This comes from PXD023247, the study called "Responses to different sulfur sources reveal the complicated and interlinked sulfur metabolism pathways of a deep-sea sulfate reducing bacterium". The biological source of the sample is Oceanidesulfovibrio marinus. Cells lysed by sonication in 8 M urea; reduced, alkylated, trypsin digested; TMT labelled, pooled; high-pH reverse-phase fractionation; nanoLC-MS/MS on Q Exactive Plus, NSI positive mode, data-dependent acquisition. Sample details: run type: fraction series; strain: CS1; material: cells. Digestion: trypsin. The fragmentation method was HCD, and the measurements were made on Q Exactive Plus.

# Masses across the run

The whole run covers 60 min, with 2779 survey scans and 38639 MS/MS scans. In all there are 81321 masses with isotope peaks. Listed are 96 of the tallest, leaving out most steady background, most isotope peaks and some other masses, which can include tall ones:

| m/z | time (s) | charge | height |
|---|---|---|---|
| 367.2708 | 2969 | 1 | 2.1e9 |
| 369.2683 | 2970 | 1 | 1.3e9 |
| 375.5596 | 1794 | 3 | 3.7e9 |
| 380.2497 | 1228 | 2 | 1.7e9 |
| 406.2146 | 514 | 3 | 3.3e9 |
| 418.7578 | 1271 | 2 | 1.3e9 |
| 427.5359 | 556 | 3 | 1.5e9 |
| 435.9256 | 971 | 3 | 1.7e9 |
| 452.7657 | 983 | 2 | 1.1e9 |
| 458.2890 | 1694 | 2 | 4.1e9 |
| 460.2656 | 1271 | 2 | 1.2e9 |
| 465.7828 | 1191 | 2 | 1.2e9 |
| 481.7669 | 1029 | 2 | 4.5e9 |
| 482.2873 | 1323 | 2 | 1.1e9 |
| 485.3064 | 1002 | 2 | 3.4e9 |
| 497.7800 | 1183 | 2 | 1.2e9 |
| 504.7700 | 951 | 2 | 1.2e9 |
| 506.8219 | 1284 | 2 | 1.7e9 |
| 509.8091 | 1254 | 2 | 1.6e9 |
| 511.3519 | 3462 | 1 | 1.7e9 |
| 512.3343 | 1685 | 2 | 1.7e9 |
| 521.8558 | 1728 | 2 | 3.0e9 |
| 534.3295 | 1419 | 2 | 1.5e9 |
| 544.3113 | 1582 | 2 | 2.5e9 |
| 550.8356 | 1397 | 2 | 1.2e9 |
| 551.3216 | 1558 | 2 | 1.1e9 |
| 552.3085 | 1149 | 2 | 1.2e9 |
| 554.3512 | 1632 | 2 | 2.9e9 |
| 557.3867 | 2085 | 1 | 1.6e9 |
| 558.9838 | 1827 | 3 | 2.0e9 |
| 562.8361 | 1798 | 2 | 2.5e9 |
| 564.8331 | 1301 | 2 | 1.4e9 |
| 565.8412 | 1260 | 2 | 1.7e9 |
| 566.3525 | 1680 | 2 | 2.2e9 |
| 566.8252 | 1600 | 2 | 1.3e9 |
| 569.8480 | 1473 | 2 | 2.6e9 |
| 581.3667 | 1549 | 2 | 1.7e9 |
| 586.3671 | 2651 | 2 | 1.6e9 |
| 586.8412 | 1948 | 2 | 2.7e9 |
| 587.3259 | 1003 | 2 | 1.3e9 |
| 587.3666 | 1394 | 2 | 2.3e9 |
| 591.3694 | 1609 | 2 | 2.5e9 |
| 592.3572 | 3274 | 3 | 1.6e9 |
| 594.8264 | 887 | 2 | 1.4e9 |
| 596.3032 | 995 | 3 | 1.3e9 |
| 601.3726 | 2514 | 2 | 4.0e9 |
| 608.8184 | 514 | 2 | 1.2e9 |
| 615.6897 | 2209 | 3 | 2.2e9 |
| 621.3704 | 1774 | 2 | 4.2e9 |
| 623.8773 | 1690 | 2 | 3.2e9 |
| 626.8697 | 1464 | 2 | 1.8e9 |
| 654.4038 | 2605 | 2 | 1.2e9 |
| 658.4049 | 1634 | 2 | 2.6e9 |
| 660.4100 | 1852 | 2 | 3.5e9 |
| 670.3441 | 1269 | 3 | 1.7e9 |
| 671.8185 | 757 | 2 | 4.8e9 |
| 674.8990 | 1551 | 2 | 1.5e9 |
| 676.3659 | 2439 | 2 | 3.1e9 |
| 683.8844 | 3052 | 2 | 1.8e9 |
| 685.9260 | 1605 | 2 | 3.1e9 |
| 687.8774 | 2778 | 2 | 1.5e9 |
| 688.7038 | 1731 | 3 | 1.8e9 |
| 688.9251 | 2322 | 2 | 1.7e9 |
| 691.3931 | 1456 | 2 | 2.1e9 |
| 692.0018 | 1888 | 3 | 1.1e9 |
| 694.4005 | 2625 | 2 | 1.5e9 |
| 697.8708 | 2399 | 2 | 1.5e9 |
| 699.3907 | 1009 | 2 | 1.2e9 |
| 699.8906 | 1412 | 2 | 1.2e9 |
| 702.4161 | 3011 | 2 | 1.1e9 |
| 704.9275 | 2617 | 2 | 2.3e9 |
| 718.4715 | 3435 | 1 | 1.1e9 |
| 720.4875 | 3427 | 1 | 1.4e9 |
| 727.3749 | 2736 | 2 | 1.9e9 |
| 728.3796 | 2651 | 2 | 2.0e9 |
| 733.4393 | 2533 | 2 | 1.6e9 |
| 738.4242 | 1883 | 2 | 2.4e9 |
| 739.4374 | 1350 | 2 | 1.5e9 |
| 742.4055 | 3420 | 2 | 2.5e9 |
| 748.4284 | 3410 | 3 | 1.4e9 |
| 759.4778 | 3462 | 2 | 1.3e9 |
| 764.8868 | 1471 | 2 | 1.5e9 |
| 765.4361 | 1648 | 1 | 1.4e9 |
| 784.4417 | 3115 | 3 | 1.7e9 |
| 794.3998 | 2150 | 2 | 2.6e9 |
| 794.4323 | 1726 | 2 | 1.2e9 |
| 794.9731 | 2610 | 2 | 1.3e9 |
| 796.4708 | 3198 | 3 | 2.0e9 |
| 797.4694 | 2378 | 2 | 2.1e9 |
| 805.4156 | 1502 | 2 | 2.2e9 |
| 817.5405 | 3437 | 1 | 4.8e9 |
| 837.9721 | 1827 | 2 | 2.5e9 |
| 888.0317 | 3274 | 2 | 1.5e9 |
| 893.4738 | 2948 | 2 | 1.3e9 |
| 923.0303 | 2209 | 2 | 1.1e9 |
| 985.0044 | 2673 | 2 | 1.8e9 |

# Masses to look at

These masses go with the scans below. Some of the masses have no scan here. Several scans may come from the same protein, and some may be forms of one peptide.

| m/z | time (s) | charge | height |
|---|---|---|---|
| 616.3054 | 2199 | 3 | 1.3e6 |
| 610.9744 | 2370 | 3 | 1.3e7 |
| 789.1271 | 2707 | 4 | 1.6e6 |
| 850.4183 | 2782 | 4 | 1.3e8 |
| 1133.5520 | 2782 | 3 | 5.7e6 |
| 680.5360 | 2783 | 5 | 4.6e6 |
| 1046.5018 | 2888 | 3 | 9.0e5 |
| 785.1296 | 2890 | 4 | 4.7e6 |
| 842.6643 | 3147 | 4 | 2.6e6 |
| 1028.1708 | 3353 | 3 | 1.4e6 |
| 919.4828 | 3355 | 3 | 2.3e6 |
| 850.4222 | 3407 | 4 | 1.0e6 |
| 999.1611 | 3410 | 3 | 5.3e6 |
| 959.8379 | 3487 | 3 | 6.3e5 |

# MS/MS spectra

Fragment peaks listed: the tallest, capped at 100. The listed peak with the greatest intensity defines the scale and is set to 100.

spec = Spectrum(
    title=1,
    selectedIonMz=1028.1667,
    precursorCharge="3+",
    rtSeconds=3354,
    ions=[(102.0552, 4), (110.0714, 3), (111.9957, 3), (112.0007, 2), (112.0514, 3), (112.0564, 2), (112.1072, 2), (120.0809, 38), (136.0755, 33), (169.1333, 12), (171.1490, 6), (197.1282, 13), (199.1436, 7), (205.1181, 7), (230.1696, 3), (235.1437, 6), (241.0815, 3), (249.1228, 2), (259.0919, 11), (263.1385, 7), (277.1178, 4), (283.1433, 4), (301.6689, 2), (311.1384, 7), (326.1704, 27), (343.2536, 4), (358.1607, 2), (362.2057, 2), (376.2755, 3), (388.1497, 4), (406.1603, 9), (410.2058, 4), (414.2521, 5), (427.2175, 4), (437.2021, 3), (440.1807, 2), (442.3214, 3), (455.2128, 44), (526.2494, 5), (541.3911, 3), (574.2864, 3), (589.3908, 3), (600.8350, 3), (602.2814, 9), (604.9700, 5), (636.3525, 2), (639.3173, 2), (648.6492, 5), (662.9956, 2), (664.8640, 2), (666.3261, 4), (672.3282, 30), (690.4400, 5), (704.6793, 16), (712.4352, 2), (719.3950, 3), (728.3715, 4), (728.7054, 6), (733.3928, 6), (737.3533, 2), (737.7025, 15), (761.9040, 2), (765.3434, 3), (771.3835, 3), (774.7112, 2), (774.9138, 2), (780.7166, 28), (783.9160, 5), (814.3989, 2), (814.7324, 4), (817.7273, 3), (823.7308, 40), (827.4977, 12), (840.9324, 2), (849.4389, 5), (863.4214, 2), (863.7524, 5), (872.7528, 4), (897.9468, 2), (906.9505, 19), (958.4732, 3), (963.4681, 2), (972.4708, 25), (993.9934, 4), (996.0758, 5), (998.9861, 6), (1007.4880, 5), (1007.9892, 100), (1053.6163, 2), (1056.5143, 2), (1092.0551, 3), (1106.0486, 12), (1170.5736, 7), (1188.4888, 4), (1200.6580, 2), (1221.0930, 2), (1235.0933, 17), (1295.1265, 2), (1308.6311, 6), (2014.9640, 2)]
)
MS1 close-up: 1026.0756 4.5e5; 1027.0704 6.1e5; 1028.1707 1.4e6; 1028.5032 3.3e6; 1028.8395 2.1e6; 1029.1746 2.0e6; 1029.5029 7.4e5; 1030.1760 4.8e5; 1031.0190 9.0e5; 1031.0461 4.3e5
Interpreted peaks: y2 (205.1181), b1 (343.2536), b2 (442.3214), b3 (589.3908), b4 (690.4400), b5 (827.4977), b5^2+ (414.2521), b8 (1200.6580), b8^2+ (600.8350), b9^2+ (636.3525), b10^2+ (664.8640), b11^2+ (733.3928), b12^2+ (783.9160), b13^2+ (849.4389), b14^2+ (906.9505), b15^2+ (972.4708), b16 (2014.9640), b16^2+ (1007.9892), b17^2+ (1056.5143), b18^2+ (1106.0486), b19^2+ (1170.5736), b20^2+ (1235.0933), b21^2+ (1308.6311), b7-H2O (1053.6163), b12-H2O^2+ (774.9138), b14-H2O^2+ (897.9468), b15-H2O^2+ (963.4681), b16-H2O^2+ (998.9861), int PV-CO (169.1333), int VV-CO (171.1490), int PV (197.1282), int VV (199.1436), int YV-CO (235.1437), int EE-H2O (241.0815), int FT (249.1228), int EE (259.0919), int YV (263.1385), int FE (277.1178), int FY-CO (283.1433), int FY (311.1384), int PVE (326.1704), int VEE (358.1607), int YVV (362.2057), int EEF-H2O (388.1497), int EEF (406.1603), int FYV (410.2058), int EFY (440.1807), int PVEE (455.2128), int PVEEF (602.2814), int PVEEFY (765.3434), imm(E) (102.0552), imm(H) (110.0714), imm(F) (120.0809), imm(Y) (136.0755), tag ion (230.1696)
Putative peptide: (+229.16)-LVFTHPFEAGHTMDMAPVEEFYVVS
Reliability: 0.99
Protein: DUF4198 domain-containing protein (DQK91_18590, A0A6P1ZCS2)

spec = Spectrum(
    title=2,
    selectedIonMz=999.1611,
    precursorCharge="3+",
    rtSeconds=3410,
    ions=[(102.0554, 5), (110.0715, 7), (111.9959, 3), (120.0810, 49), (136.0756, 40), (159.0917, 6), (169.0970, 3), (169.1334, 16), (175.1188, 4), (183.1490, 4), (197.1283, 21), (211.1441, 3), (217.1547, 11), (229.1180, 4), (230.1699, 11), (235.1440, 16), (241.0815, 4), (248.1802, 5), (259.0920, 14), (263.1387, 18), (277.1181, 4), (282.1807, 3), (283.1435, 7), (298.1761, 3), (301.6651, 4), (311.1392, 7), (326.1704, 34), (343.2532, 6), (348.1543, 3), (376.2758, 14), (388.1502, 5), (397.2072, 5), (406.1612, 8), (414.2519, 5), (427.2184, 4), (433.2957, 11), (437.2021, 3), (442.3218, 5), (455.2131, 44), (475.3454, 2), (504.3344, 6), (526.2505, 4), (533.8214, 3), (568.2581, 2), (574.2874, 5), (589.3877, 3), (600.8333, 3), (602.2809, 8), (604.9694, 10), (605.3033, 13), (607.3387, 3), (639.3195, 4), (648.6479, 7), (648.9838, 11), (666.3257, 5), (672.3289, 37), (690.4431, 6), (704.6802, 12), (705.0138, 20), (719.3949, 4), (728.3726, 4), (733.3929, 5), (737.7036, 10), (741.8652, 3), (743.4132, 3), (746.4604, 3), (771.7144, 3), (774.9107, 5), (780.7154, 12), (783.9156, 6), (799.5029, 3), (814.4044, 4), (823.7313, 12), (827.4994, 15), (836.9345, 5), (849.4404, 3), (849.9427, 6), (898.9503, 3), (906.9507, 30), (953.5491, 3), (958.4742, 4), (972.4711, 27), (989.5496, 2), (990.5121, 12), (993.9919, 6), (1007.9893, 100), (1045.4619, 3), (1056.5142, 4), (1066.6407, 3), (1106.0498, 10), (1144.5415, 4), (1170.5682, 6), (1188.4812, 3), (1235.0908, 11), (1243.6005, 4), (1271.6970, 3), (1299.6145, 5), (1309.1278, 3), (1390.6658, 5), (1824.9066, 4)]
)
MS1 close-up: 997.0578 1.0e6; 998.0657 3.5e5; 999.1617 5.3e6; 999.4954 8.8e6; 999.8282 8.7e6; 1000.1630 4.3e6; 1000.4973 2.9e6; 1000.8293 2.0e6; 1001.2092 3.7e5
Compared with scan 1, the neutral mass is about 87.02 Da lighter. Shared peaks include that scan's b13^2+, b14^2+, b15^2+, b16^2+, b17^2+, b18^2+, b19^2+ and b20^2+.
Interpreted peaks: y2 (217.1547), b1 (343.2532), b2 (442.3218), b3 (589.3877), b4 (690.4431), b5 (827.4994), b5^2+ (414.2519), b8^2+ (600.8333), b9 (1271.6970), b11^2+ (733.3929), b12^2+ (783.9156), b13^2+ (849.4404), b14^2+ (906.9507), b15^2+ (972.4711), b16^2+ (1007.9893), b17^2+ (1056.5142), b18^2+ (1106.0498), b19^2+ (1170.5682), b20^2+ (1235.0908), b12-H2O^2+ (774.9107), b21-H2O^2+ (1299.6145), a5 (799.5029), int PVE (326.1704), int FEA (348.1543), int EEF-H2O (388.1502), int APVE (397.2072), int EEF (406.1612), int PVEE (455.2131), int PVEEF (602.2809), imm(E) (102.0554), imm(H) (110.0715), imm(F) (120.0810), imm(Y) (136.0756), tag ion (230.1699)
Putative peptide: (+229.16)-LVFTHPFEAGHTMDMAPVEEFYVV
Reliability: 0.99
Protein: DUF4198 domain-containing protein (DQK91_18590, A0A6P1ZCS2)

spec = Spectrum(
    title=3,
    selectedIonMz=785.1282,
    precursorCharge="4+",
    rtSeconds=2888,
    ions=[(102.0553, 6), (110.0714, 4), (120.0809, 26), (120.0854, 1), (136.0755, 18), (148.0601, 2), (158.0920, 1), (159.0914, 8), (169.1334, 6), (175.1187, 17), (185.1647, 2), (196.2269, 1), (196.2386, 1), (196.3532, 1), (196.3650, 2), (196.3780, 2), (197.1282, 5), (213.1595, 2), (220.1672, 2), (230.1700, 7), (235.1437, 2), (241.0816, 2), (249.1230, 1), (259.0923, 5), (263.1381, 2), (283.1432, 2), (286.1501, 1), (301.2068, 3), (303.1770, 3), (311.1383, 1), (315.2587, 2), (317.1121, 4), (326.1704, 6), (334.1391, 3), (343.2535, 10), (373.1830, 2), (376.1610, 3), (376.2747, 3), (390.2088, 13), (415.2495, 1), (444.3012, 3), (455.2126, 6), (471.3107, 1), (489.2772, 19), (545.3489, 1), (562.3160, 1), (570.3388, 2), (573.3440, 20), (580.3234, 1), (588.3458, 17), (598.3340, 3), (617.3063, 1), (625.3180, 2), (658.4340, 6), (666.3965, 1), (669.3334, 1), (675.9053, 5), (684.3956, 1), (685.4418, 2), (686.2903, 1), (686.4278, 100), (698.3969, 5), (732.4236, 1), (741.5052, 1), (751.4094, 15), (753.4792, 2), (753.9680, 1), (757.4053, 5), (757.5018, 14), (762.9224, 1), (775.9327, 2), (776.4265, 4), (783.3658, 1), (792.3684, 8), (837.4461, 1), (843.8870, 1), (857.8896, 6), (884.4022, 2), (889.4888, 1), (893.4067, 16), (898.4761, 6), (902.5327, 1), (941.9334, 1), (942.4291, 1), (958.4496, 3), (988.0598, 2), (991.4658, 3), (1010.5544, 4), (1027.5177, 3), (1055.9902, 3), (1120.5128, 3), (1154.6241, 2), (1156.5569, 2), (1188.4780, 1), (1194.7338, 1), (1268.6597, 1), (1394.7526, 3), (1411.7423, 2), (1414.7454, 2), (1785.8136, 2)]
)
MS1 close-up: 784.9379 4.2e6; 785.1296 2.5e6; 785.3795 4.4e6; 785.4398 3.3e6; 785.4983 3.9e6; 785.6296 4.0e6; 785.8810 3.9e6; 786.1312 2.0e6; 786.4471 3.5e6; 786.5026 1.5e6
Interpreted peaks: y1 (175.1187), y2 (303.1770), y3 (390.2088), y4 (489.2772), y5 (588.3458), y6 (751.4094), y7 (898.4761), y8 (1027.5177), y9 (1156.5569), b2 (213.1595), b5 (598.3340), b12^2+ (669.3334), b14^2+ (792.3684), b15^2+ (857.8896), b16 (1785.8136), b16^2+ (893.4067), b17^2+ (941.9334), b18^2+ (991.4658), b19^2+ (1055.9902), b20^2+ (1120.5128), y1-NH3 (158.0920), y2-NH3 (286.1501), y3-NH3 (373.1830), y5-H2O (570.3388), y16-H2O^2+ (942.4291), b5-H2O (580.3234), b14-H2O^2+ (783.3658), b16-H2O^2+ (884.4022), a2 (185.1647), int PVE (326.1704), int PVEE (455.2126), imm(E) (102.0553), imm(H) (110.0714), imm(F) (120.0809), imm(Y) (136.0755)
Putative peptide: LVFTHPFEAGHTMDMAPVEEFYVVSQR
Reliability: 0.99
Protein: DUF4198 domain-containing protein (DQK91_18590, A0A6P1ZCS2)

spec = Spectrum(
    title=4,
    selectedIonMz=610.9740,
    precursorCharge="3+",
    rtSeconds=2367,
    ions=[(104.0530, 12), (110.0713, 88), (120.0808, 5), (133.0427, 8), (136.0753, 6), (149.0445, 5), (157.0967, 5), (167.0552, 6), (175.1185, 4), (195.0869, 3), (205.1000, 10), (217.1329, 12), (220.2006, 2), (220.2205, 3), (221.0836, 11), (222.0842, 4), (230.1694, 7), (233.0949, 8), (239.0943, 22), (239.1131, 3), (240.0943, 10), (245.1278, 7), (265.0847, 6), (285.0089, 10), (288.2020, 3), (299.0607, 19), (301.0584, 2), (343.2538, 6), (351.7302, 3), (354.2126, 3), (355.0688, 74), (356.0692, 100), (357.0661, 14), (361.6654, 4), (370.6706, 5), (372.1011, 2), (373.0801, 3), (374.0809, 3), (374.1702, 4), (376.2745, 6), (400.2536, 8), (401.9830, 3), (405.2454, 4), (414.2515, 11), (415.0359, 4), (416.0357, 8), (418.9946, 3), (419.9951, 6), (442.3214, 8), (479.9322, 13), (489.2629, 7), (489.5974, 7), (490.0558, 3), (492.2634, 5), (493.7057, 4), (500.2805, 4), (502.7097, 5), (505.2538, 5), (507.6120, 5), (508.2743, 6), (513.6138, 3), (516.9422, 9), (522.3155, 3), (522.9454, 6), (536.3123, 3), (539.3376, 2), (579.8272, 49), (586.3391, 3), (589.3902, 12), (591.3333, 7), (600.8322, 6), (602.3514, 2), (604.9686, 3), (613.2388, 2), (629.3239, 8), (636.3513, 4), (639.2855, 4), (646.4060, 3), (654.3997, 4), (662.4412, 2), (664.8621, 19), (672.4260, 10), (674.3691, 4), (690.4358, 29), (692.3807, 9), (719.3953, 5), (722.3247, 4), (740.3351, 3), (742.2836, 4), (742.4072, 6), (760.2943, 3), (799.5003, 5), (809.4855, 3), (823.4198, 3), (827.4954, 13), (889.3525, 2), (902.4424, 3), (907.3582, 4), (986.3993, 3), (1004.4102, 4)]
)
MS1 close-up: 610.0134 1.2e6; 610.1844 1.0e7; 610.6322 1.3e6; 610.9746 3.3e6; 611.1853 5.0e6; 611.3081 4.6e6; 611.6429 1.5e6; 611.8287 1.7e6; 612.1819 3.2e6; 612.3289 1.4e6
Against scan 2, the neutral mass is about 1164.56 Da lighter. Recurring here: scan 2's b1, b2, b3, b4, b5, b5^2+ and b8^2+.
Interpreted peaks: y2 (265.0847), y7 (760.2943), y8 (907.3582), y9 (1004.4102), y9^2+ (502.7097), b1 (343.2538), b2 (442.3214), b3 (589.3902), b4 (690.4358), b5 (827.4954), b5^2+ (414.2515), b7^2+ (536.3123), b8^2+ (600.8322), b9^2+ (636.3513), b10^2+ (664.8621), y6-H2O (613.2388), y7-H2O (742.2836), y8-H2O (889.3525), y9-H2O (986.3993), y9-H2O^2+ (493.7057), b4-H2O (672.4260), b5-H2O (809.4855), b5-H2O^2+ (405.2454), a4 (662.4412), a5 (799.5003), p-H2O^3+ (604.9686), int PFE (374.1702), int PFEAGH (639.2855), imm(M) (104.0530), imm(H) (110.0713), imm(F) (120.0808), tag ion (230.1694)
Putative peptide: (+229.16)-LVFTHPFEAGHTMD
Reliability: 0.99
Protein: DUF4198 domain-containing protein (DQK91_18590, A0A6P1ZCS2)

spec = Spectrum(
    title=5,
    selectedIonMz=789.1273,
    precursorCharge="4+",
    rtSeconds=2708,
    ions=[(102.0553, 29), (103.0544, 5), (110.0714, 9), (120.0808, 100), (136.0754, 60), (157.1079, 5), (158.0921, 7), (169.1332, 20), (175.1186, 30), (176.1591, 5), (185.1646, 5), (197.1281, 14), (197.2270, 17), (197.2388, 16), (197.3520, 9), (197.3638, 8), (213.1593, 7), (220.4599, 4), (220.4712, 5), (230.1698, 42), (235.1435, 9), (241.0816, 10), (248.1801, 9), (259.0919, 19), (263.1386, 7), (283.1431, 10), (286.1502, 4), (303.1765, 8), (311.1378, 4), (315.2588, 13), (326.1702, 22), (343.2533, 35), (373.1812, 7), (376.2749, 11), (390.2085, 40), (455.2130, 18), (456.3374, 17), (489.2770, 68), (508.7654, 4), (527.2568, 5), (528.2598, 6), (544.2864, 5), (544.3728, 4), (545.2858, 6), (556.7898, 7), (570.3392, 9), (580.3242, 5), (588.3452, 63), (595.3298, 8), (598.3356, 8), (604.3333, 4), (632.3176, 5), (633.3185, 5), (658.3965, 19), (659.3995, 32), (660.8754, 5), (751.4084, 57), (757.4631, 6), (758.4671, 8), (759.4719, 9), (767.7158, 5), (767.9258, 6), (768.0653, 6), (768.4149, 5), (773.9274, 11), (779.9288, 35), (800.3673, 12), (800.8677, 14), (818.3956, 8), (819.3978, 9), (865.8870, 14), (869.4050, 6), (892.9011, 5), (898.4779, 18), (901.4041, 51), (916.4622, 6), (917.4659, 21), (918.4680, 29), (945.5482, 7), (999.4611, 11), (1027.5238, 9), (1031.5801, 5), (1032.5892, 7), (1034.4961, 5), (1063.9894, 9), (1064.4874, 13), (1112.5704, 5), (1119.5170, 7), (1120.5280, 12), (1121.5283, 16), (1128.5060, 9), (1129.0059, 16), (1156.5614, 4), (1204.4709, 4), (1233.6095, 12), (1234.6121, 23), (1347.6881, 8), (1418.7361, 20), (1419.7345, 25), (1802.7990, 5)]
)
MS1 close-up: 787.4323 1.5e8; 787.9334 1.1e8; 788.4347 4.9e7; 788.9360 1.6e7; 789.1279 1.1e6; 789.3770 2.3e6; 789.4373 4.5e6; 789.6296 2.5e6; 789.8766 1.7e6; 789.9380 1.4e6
Relative to scan 3, this peptide measures about 16.00 Da heavier. Shared peaks include that scan's y2, y3, y4, y5, y6, y7, y8 and y9. Shifted by that mass, divided by the ion's charge: that scan's b14^2+ to 800.3673, b15^2+ to 865.8870, b16^2+ to 901.4041, b18^2+ to 999.4611, b19^2+ to 1063.9894.
Interpreted peaks: y1 (175.1186), y2 (303.1765), y3 (390.2085), y4 (489.2770), y5 (588.3452), y6 (751.4084), y7 (898.4779), y8 (1027.5238), y9 (1156.5614), b2 (213.1593), b5 (598.3356), b14^2+ (800.3673), b15^2+ (865.8870), b16^2+ (901.4041), b18^2+ (999.4611), b19^2+ (1063.9894), b20^2+ (1128.5060), y1-H2O (157.1079), y1-NH3 (158.0921), y2-NH3 (286.1502), y3-NH3 (373.1812), y5-H2O (570.3392), b5-H2O (580.3242), a2 (185.1646), int PV-CO (169.1332), int PV (197.1281), int YV-CO (235.1435), int EE-H2O (241.0816), int EE (259.0919), int YV (263.1386), int FY-CO (283.1431), int FY (311.1378), int PVE (326.1702), int PVEE (455.2130), imm(E) (102.0553), imm(H) (110.0714), imm(F) (120.0808), imm(Y) (136.0754), b14^2+ iso1 (800.8677), b19^2+ iso1 (1064.4874), b20^2+ iso1 (1129.0059)
Putative peptide: LVFTHPFEAGHTM(+15.99)DMAPVEEFYVVSQR
Reliability: 0.90
Other contenders: LVFTHPFEAGHTMDM(+15.99)APVEEFYVVSQR, probability 0.05
Protein: DUF4198 domain-containing protein (DQK91_18590, A0A6P1ZCS2)

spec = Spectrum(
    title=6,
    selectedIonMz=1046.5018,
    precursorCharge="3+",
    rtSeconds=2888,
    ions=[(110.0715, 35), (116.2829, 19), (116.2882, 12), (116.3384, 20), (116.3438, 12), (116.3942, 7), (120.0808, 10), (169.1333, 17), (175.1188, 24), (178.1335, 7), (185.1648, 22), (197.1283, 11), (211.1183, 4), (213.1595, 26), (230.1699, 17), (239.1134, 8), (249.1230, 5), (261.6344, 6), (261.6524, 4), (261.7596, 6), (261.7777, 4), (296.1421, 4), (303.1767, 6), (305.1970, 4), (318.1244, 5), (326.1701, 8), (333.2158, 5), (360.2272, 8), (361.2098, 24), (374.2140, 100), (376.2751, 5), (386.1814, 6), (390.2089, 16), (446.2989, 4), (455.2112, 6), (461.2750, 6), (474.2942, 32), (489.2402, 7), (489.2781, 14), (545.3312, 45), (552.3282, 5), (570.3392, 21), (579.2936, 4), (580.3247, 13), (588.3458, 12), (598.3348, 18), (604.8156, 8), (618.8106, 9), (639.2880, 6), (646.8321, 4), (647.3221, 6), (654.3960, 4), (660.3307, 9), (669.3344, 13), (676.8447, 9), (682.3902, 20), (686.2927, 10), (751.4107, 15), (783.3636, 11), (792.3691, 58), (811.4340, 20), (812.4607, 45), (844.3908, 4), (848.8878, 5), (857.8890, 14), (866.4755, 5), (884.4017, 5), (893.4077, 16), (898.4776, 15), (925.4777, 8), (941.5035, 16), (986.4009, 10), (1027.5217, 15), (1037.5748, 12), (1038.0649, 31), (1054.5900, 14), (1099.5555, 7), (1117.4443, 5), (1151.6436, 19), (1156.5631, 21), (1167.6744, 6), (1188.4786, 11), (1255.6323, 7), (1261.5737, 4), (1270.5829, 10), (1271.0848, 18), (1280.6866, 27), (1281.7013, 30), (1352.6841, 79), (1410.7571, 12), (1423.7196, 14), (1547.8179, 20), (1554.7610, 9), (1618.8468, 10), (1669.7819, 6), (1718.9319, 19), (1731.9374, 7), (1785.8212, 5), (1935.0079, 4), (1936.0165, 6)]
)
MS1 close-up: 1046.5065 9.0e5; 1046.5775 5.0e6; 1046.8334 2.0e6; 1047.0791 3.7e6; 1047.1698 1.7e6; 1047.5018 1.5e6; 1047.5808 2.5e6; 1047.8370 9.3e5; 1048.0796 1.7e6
Same neutral mass as scan 3, in a different charge state and at about the same time. Recurring here: that scan's y2, y3, y4, y5, y6, y7, y8 and y9.
Interpreted peaks: y1 (175.1188), y2 (303.1767), y3 (390.2089), y4 (489.2781), y5 (588.3458), y6 (751.4107), y7 (898.4776), y8 (1027.5217), y9 (1156.5631), y10 (1255.6323), y11 (1352.6841), y11^2+ (676.8447), y12 (1423.7196), y13 (1554.7610), y14 (1669.7819), y22^2+ (1270.5829), b2 (213.1595), b3 (360.2272), b4 (461.2750), b5 (598.3348), b10 (1099.5555), b11^2+ (618.8106), b12^2+ (669.3344), b14^2+ (792.3691), b15^2+ (857.8890), b16 (1785.8212), b16^2+ (893.4077), y5-H2O (570.3392), y22-H2O^2+ (1261.5737), b5-H2O (580.3247), b12-H2O^2+ (660.3307), b14-H2O^2+ (783.3636), b15-H2O^2+ (848.8878), b16-H2O^2+ (884.4017), a2 (185.1648), int PV-CO (169.1333), int PV (197.1283), int TH-CO (211.1183), int TH (239.1134), int FT (249.1230), int PVE (326.1701), int FTH (386.1814), int PVEE (455.2112), int PFEAGH (639.2880), imm(H) (110.0715), imm(F) (120.0808), y22^2+ iso1 (1271.0848)
Putative peptide: LVFTHPFEAGHTMDMAPVEEFYVVSQR
Reliability: 0.99
Protein: DUF4198 domain-containing protein (DQK91_18590, A0A6P1ZCS2)

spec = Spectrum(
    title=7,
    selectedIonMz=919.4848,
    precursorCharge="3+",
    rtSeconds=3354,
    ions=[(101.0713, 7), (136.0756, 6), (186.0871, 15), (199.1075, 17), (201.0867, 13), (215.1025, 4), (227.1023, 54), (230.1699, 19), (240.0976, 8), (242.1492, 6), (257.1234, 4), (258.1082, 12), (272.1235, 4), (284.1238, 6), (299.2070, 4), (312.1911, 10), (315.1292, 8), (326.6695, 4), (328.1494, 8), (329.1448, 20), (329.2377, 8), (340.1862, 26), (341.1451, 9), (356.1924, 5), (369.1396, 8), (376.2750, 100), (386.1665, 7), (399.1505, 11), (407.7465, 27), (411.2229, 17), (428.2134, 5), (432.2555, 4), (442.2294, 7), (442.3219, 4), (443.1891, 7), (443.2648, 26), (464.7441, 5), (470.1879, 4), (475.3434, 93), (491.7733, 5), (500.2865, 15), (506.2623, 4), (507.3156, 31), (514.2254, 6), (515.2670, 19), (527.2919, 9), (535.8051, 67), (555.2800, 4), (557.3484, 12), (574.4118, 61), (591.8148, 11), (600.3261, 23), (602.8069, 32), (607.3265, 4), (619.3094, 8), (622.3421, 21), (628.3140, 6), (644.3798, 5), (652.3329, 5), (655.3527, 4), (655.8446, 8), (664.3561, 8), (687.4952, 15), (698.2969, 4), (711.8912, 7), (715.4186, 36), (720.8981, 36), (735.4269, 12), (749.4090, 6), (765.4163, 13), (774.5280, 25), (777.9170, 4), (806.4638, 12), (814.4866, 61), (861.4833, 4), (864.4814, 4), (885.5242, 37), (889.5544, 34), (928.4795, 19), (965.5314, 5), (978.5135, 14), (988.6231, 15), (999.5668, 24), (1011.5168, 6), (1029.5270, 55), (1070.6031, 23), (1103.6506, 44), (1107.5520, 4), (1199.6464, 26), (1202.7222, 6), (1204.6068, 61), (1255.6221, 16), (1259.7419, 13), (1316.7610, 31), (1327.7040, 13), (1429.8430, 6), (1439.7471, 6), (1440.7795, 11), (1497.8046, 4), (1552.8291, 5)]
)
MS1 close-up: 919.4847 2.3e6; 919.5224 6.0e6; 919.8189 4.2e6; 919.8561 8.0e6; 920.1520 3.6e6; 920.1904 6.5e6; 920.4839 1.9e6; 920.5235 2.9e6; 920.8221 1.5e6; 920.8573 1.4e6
Interpreted peaks: y1 (376.2750), y2 (507.3156), y3 (622.3421), y4 (735.4269), y5 (806.4638), y7 (978.5135), y8 (1107.5520), y9 (1204.6068), y9^2+ (602.8069), b3 (652.3329), b4 (765.4163), b5 (928.4795), b6 (1029.5270), b8 (1255.6221), b10 (1439.7471), b11 (1552.8291), b5-CH4SO (864.4814), b6-CH4SO (965.5314), b6-H2O (1011.5168), int PEG (284.1238), int TPE (328.1494), int PEI (340.1862), int PEGD (399.1505), int PEIA (411.2229), int PEGDA (470.1879), imm(Q) (101.0713), imm(Y) (136.0756), tag ion (230.1699)
Putative peptide: (+229.16)-FQM(+15.99)IYTPEIALPEGDALDMK(+229.16)
Reliability: 0.99
Protein: DUF4198 domain-containing protein (DQK91_18590, A0A6P1ZCS2)

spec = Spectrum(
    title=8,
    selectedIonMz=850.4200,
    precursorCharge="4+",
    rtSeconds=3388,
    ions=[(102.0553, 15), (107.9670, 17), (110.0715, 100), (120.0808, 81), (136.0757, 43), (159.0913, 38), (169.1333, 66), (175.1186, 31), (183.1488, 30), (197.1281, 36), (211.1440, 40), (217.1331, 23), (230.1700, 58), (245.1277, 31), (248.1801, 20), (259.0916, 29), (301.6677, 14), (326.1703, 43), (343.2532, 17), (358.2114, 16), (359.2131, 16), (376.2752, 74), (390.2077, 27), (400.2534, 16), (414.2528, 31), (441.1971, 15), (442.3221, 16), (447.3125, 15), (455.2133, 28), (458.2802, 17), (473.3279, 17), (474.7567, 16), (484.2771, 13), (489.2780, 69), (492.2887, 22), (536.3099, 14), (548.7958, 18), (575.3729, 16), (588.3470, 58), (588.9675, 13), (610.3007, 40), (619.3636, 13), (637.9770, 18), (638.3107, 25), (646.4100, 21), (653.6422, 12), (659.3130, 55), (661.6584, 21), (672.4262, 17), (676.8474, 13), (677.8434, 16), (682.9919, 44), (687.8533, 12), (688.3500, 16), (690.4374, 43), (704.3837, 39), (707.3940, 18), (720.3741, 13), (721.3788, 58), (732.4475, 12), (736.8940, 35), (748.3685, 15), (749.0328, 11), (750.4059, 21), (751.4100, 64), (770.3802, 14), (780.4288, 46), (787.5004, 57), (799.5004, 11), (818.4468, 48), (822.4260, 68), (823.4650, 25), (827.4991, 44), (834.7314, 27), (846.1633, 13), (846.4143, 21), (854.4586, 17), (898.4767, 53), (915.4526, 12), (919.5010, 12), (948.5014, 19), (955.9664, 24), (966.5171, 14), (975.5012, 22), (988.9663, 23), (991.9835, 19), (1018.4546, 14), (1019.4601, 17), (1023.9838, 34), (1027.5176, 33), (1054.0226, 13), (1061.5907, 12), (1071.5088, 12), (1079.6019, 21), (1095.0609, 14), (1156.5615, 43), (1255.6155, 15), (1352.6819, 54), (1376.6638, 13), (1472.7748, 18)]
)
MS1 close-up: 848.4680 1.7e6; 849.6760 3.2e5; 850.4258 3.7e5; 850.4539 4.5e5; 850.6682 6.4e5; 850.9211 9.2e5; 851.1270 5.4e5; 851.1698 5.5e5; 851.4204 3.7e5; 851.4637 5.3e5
Relative to scan 5, the neutral mass is about 245.17 Da heavier. The peaks in common include that scan's y1, y3, y4, y5, y6, y7, y8 and y9. Shifted by that mass, divided by the ion's charge: that scan's b16^2+ to 1023.9838.
Interpreted peaks: y1 (175.1186), y3 (390.2077), y4 (489.2780), y5 (588.3470), y6 (751.4100), y7 (898.4767), y8 (1027.5176), y9 (1156.5615), y11 (1352.6819), y11^2+ (676.8474), y26^3+ (1019.4601), b1 (343.2532), b2 (442.3221), b4 (690.4374), b5 (827.4991), b5^2+ (414.2528), b7^2+ (536.3099), b14^3+ (610.3007), b15^3+ (659.3130), b16^2+ (1023.9838), b16^3+ (682.9919), b18^3+ (748.3685), b4-H2O (672.4262), a5 (799.5004), p-NH3^4+ (846.1633), int PVE (326.1703), int PVEE (455.2133), imm(E) (102.0553), imm(H) (110.0715), imm(F) (120.0808), imm(Y) (136.0757), tag ion (230.1700), p-NH3^4+ iso1 (846.4143)
Putative peptide: (+229.16)-LVFTHPFEAGHTM(+15.99)DM(+15.99)APVEEFYVVSQR
Reliability: 0.99
Protein: DUF4198 domain-containing protein (DQK91_18590, A0A6P1ZCS2)

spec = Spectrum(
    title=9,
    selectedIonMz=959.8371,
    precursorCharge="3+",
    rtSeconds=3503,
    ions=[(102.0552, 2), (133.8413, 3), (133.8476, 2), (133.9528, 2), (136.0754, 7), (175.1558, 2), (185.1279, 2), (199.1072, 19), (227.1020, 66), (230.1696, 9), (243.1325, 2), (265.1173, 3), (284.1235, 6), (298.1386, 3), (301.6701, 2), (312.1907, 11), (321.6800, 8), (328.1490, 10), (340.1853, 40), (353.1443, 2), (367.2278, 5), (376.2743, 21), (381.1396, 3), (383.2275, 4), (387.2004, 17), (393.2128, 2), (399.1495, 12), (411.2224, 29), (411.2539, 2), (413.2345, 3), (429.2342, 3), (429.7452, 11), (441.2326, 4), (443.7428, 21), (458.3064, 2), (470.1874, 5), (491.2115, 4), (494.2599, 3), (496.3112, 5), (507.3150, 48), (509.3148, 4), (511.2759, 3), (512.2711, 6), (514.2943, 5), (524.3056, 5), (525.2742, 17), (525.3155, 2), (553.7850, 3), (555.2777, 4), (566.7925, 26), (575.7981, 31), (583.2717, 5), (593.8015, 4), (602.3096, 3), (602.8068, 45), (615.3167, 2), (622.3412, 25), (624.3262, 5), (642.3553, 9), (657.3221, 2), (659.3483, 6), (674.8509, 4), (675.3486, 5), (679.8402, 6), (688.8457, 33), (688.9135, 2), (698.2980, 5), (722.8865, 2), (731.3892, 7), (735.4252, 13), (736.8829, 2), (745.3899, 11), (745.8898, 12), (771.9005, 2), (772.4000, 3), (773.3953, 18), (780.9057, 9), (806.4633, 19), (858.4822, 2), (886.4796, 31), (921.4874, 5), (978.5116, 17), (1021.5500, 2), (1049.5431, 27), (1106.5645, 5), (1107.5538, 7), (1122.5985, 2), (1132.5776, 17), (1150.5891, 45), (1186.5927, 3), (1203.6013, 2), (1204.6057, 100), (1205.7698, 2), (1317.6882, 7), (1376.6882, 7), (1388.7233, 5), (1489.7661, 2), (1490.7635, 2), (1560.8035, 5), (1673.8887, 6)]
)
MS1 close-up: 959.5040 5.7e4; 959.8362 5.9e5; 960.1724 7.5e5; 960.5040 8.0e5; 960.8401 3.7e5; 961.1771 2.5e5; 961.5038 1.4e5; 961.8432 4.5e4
Relative to scan 7, this peptide measures about 121.06 Da heavier. Shared peaks include scan 7's y2, y3, y4, y5, y7, y8, y9 and y9^2+. Moved by the same mass: that scan's b3 to 773.3953 (b4 here), b4 to 886.4796 (b5 here), b5 to 1049.5431 (b6 here), b6 to 1150.5891 (b7 here), b8 to 1376.6882 (b9 here).
Interpreted peaks: y1 (376.2743), y2 (507.3150), y3 (622.3412), y4 (735.4252), y5 (806.4633), y6 (921.4874), y7 (978.5116), y8 (1107.5538), y9 (1204.6057), y9^2+ (602.8068), y10 (1317.6882), y10^2+ (659.3483), y11 (1388.7233), b1 (367.2278), b2 (514.2943), b3 (642.3553), b3^2+ (321.6800), b4 (773.3953), b4^2+ (387.2004), b5 (886.4796), b5^2+ (443.7428), b6 (1049.5431), b6^2+ (525.2742), b7 (1150.5891), b7^2+ (575.7981), b8^2+ (624.3262), b9 (1376.6882), b9^2+ (688.8457), b10 (1489.7661), b10^2+ (745.3899), b11 (1560.8035), b11^2+ (780.9057), b12 (1673.8887), y9-H2O (1186.5927), y9-H2O^2+ (593.8015), b7-H2O (1132.5776), b7-H2O^2+ (566.7925), b8-H2O^2+ (615.3167), b9-H2O^2+ (679.8402), b11-H2O^2+ (771.9005), b11-NH3^2+ (772.4000), a5 (858.4822), a6 (1021.5500), a7 (1122.5985), int IA (185.1279), int TP (199.1072), int PE (227.1020), int EI (243.1325), int YT (265.1173), int PEG (284.1235), int TPE (328.1490), int PEI (340.1853), int PEGD (399.1495), int PEIA (411.2224), int TPEI (441.2326), int PEGDA (470.1874), int YTPE (491.2115), int PEIAL (524.3056), int PEGDAL (583.2717), imm(E) (102.0552), imm(Y) (136.0754), tag ion (230.1696), b10^2+ iso1 (745.8898), b10 iso1 (1490.7635)
Putative peptide: (+229.16)-HFQMIYTPEIALPEGDALDMK(+229.16)
Reliability: 0.99
Protein: DUF4198 domain-containing protein (DQK91_18590, A0A6P1ZCS2)

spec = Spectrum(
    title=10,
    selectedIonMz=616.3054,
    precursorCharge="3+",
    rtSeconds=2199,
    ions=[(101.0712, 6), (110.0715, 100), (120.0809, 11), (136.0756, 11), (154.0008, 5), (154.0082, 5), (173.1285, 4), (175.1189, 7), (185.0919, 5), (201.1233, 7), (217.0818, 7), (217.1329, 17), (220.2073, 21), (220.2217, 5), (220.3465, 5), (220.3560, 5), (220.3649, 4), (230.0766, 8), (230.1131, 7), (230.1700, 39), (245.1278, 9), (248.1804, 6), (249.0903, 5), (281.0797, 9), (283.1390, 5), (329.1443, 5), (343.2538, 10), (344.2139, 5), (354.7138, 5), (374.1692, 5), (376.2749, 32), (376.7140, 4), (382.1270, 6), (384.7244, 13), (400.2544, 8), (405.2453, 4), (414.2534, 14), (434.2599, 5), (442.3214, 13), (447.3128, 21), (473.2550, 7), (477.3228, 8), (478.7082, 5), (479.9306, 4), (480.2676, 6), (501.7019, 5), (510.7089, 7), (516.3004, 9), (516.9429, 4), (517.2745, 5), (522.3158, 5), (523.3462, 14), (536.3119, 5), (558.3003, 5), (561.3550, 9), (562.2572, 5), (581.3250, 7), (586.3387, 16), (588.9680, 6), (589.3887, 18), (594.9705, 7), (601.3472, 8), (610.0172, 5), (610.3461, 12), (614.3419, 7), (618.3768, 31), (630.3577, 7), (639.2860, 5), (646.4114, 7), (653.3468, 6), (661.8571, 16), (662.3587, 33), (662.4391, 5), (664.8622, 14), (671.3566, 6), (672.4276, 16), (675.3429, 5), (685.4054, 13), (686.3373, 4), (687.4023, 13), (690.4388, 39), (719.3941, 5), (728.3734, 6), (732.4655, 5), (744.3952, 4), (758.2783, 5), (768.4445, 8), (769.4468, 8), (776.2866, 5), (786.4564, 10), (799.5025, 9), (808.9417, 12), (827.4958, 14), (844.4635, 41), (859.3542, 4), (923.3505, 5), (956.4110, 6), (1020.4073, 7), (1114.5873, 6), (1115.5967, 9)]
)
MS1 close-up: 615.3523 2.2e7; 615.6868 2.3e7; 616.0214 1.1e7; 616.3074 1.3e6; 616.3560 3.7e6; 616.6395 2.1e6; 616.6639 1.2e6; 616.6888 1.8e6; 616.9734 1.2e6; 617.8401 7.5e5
Relative to scan 4, this peptide measures about 15.99 Da heavier. Recurring here: that scan's b1, b2, b3, b4, b5, b5^2+, b7^2+ and b10^2+. Moved by the same mass, divided by the ion's charge: scan 4's y2 to 281.0797, y7 to 776.2866, y8 to 923.3505, y9 to 1020.4073, y9^2+ to 510.7089.
Interpreted peaks: y2 (281.0797), y3 (382.1270), y7 (776.2866), y8 (923.3505), y9 (1020.4073), y9^2+ (510.7089), b1 (343.2538), b2 (442.3214), b3 (589.3887), b4 (690.4388), b5 (827.4958), b5^2+ (414.2534), b7^2+ (536.3119), b10^2+ (664.8622), y2-CH4SO (217.0818), y7-H2O (758.2783), y8-CH4SO (859.3542), y9-CH4SO (956.4110), y9-CH4SO^2+ (478.7082), y9-H2O^2+ (501.7019), b4-H2O (672.4276), b5-H2O^2+ (405.2453), a4 (662.4391), a5 (799.5025), p-CH4SO^3+ (594.9705), int PFE (374.1692), int PFEAGH (639.2860), imm(H) (110.0715), imm(F) (120.0809), tag ion (230.1700)
Putative peptide: (+229.16)-LVFTHPFEAGHTM(+15.99)D
Reliability: 0.99
Protein: DUF4198 domain-containing protein (DQK91_18590, A0A6P1ZCS2)

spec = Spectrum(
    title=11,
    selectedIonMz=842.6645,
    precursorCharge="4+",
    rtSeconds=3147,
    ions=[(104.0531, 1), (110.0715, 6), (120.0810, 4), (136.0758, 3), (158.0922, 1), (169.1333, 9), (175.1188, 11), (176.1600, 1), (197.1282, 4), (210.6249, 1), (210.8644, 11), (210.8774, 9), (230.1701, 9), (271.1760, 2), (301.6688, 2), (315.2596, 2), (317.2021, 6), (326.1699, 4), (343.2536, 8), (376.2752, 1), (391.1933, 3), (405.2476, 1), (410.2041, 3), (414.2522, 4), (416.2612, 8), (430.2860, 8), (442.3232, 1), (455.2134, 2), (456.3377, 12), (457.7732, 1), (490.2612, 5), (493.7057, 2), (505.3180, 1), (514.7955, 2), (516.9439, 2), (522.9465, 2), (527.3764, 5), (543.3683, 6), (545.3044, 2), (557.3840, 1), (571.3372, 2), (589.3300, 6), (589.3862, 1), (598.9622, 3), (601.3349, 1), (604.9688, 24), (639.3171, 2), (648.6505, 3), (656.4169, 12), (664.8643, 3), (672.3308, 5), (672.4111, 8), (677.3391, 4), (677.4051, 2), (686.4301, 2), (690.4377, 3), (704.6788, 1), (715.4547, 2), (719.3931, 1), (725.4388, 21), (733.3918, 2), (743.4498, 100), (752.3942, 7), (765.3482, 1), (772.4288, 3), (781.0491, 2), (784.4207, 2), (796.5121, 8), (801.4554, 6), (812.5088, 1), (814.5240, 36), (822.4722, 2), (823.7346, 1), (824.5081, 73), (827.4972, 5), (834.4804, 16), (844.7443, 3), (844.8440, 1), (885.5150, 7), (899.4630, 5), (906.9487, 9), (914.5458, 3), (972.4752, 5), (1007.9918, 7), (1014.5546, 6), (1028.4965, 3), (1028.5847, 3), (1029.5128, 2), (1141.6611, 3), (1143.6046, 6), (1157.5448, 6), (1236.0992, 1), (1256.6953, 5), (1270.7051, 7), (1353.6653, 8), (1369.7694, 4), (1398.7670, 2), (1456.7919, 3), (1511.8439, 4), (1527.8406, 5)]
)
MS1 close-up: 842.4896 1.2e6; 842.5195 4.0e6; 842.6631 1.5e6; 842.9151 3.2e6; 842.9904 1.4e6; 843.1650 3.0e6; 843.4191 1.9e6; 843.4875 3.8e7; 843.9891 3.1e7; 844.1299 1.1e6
Relative to scan 8, this peptide measures about 31.02 Da lighter. Shared peaks include scan 8's b1, b2, b4, b5, b5^2+ and y1.
Interpreted peaks: y1 (175.1188), y3 (391.1933), y4 (490.2612), y5 (589.3300), y6 (752.3942), y7 (899.4630), y8 (1028.4965), y9 (1157.5448), y11 (1353.6653), y11^2+ (677.3391), b1 (343.2536), b2 (442.3232), b3 (589.3862), b4 (690.4377), b5 (827.4972), b5^2+ (414.2522), b10^2+ (664.8643), b11^2+ (733.3918), b12^3+ (522.9465), b14^2+ (906.9487), b14^3+ (604.9688), b15^2+ (972.4752), b15^3+ (648.6505), b16^2+ (1007.9918), b16^3+ (672.3308), b17^3+ (704.6788), b20^3+ (823.7346), y1-NH3 (158.0922), b5-H2O^2+ (405.2476), a1 (315.2596), int PVE (326.1699), int FYV (410.2041), int PVEE (455.2134), int PVEEFY (765.3482), imm(M) (104.0531), imm(H) (110.0715), imm(F) (120.0810), imm(Y) (136.0758), tag ion (230.1701)
Putative peptide: (+229.16)-LVFTHPFEAGHTMDMAPVEEFYVVSQ(+0.98)R
Reliability: 0.98
Protein: DUF4198 domain-containing protein (DQK91_18590, A0A6P1ZCS2)

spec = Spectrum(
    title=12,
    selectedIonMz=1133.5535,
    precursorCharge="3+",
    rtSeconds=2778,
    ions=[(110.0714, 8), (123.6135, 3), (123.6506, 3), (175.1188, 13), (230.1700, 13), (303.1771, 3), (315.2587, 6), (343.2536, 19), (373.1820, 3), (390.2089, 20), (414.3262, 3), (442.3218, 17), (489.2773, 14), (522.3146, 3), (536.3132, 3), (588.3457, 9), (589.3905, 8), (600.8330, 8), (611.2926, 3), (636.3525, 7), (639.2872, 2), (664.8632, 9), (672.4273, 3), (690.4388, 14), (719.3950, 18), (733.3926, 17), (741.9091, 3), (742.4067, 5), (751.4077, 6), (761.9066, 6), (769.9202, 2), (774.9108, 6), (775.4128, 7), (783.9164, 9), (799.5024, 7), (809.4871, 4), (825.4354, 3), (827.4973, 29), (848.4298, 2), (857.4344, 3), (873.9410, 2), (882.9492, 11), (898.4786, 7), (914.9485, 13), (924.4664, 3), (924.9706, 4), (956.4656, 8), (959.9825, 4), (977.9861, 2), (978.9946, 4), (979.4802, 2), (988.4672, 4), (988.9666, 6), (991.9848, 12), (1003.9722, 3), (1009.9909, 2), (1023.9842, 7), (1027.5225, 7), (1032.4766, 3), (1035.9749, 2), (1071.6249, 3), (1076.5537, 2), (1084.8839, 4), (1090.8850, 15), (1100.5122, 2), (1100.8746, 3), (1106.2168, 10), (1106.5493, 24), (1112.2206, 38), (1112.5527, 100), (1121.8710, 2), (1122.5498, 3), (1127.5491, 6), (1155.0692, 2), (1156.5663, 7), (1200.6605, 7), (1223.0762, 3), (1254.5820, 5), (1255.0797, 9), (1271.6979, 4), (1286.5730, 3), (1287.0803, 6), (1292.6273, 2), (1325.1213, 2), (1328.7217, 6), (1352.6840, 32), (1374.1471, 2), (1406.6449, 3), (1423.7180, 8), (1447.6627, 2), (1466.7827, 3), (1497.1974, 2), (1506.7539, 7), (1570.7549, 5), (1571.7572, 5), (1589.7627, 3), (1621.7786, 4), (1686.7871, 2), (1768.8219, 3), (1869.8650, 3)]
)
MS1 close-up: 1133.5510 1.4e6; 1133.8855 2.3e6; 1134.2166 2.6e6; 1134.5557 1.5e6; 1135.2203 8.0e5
Same neutral mass as scan 8, in a different charge state, but 10 min earlier. Shared peaks include that scan's y3, y4, y5, y6, y7, y8, y9 and y11.
Interpreted peaks: y1 (175.1188), y2 (303.1771), y3 (390.2089), y4 (489.2773), y5 (588.3457), y6 (751.4077), y7 (898.4786), y8 (1027.5225), y9 (1156.5663), y11 (1352.6840), y12 (1423.7180), y13 (1570.7549), y17^2+ (1035.9749), y22^2+ (1286.5730), b1 (343.2536), b2 (442.3218), b3 (589.3905), b4 (690.4388), b5 (827.4973), b7 (1071.6249), b7^2+ (536.3132), b8 (1200.6605), b8^2+ (600.8330), b9 (1271.6979), b9^2+ (636.3525), b10 (1328.7217), b10^2+ (664.8632), b11^2+ (733.3926), b12^2+ (783.9164), b13^2+ (857.4344), b14^2+ (914.9485), b15^2+ (988.4672), b16^2+ (1023.9842), y3-NH3 (373.1820), y13-CH4SO (1506.7539), y14-CH4SO (1621.7786), y15-CH4SO (1768.8219), y16-CH4SO (1869.8650), y17-CH4SO^2+ (1003.9722), y22-CH4SO^2+ (1254.5820), b4-H2O (672.4273), b5-H2O (809.4871), b12-H2O^2+ (774.9108), b13-H2O^2+ (848.4298), a1 (315.2587), a2 (414.3262), a5 (799.5024), p-CH4SO^3+ (1112.2206), p-H2O^3+ (1127.5491), int PFEAGH (639.2872), imm(H) (110.0714), tag ion (230.1700), b12-H2O^2+ iso1 (775.4128), b15^2+ iso1 (988.9666), p-CH4SO^3+ iso1 (1112.5527), y22-CH4SO^2+ iso1 (1255.0797), y22^2+ iso1 (1287.0803), y13 iso1 (1571.7572)
Putative peptide: (+229.16)-LVFTHPFEAGHTM(+15.99)DM(+15.99)APVEEFYVVSQR
Reliability: 0.99
Protein: DUF4198 domain-containing protein (DQK91_18590, A0A6P1ZCS2)

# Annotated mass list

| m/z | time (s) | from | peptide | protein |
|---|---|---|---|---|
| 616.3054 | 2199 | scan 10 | (+229.16)-LVFTHPFEAGHTM(+15.99)D | DUF4198 domain-containing protein (A0A6P1ZCS2) |
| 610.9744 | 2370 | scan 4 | (+229.16)-LVFTHPFEAGHTMD | DUF4198 domain-containing protein (A0A6P1ZCS2) |
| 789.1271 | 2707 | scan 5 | LVFTHPFEAGHTM(+15.99)DMAPVEEFYVVSQR (site uncertain) | DUF4198 domain-containing protein (A0A6P1ZCS2) |
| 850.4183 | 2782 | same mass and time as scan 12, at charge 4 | (+229.16)-LVFTHPFEAGHTM(+15.99)DM(+15.99)APVEEFYVVSQR | DUF4198 domain-containing protein (A0A6P1ZCS2) |
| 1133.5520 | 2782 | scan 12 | (+229.16)-LVFTHPFEAGHTM(+15.99)DM(+15.99)APVEEFYVVSQR | DUF4198 domain-containing protein (A0A6P1ZCS2) |
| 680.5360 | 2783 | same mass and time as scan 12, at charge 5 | (+229.16)-LVFTHPFEAGHTM(+15.99)DM(+15.99)APVEEFYVVSQR | DUF4198 domain-containing protein (A0A6P1ZCS2) |
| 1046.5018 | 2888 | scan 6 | LVFTHPFEAGHTMDMAPVEEFYVVSQR | DUF4198 domain-containing protein (A0A6P1ZCS2) |
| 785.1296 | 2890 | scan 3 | LVFTHPFEAGHTMDMAPVEEFYVVSQR | DUF4198 domain-containing protein (A0A6P1ZCS2) |
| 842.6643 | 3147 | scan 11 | (+229.16)-LVFTHPFEAGHTMDMAPVEEFYVVSQ(+0.98)R | DUF4198 domain-containing protein (A0A6P1ZCS2) |
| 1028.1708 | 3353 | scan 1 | (+229.16)-LVFTHPFEAGHTMDMAPVEEFYVVS | DUF4198 domain-containing protein (A0A6P1ZCS2) |
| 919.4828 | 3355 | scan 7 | (+229.16)-FQM(+15.99)IYTPEIALPEGDALDMK(+229.16) | DUF4198 domain-containing protein (A0A6P1ZCS2) |
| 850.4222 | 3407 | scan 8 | (+229.16)-LVFTHPFEAGHTM(+15.99)DM(+15.99)APVEEFYVVSQR | DUF4198 domain-containing protein (A0A6P1ZCS2) |
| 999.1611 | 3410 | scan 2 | (+229.16)-LVFTHPFEAGHTMDMAPVEEFYVV | DUF4198 domain-containing protein (A0A6P1ZCS2) |
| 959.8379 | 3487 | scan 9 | (+229.16)-HFQMIYTPEIALPEGDALDMK(+229.16) | DUF4198 domain-containing protein (A0A6P1ZCS2) |

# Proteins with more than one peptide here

- Scans 1, 2, 3, 4, 5, 6, 7, 8, 9, 10, 11 and 12: 6 peptides of DUF4198 domain-containing protein (DQK91_18590, A0A6P1ZCS2). These scans cover residues 21-68 of its 273 residues.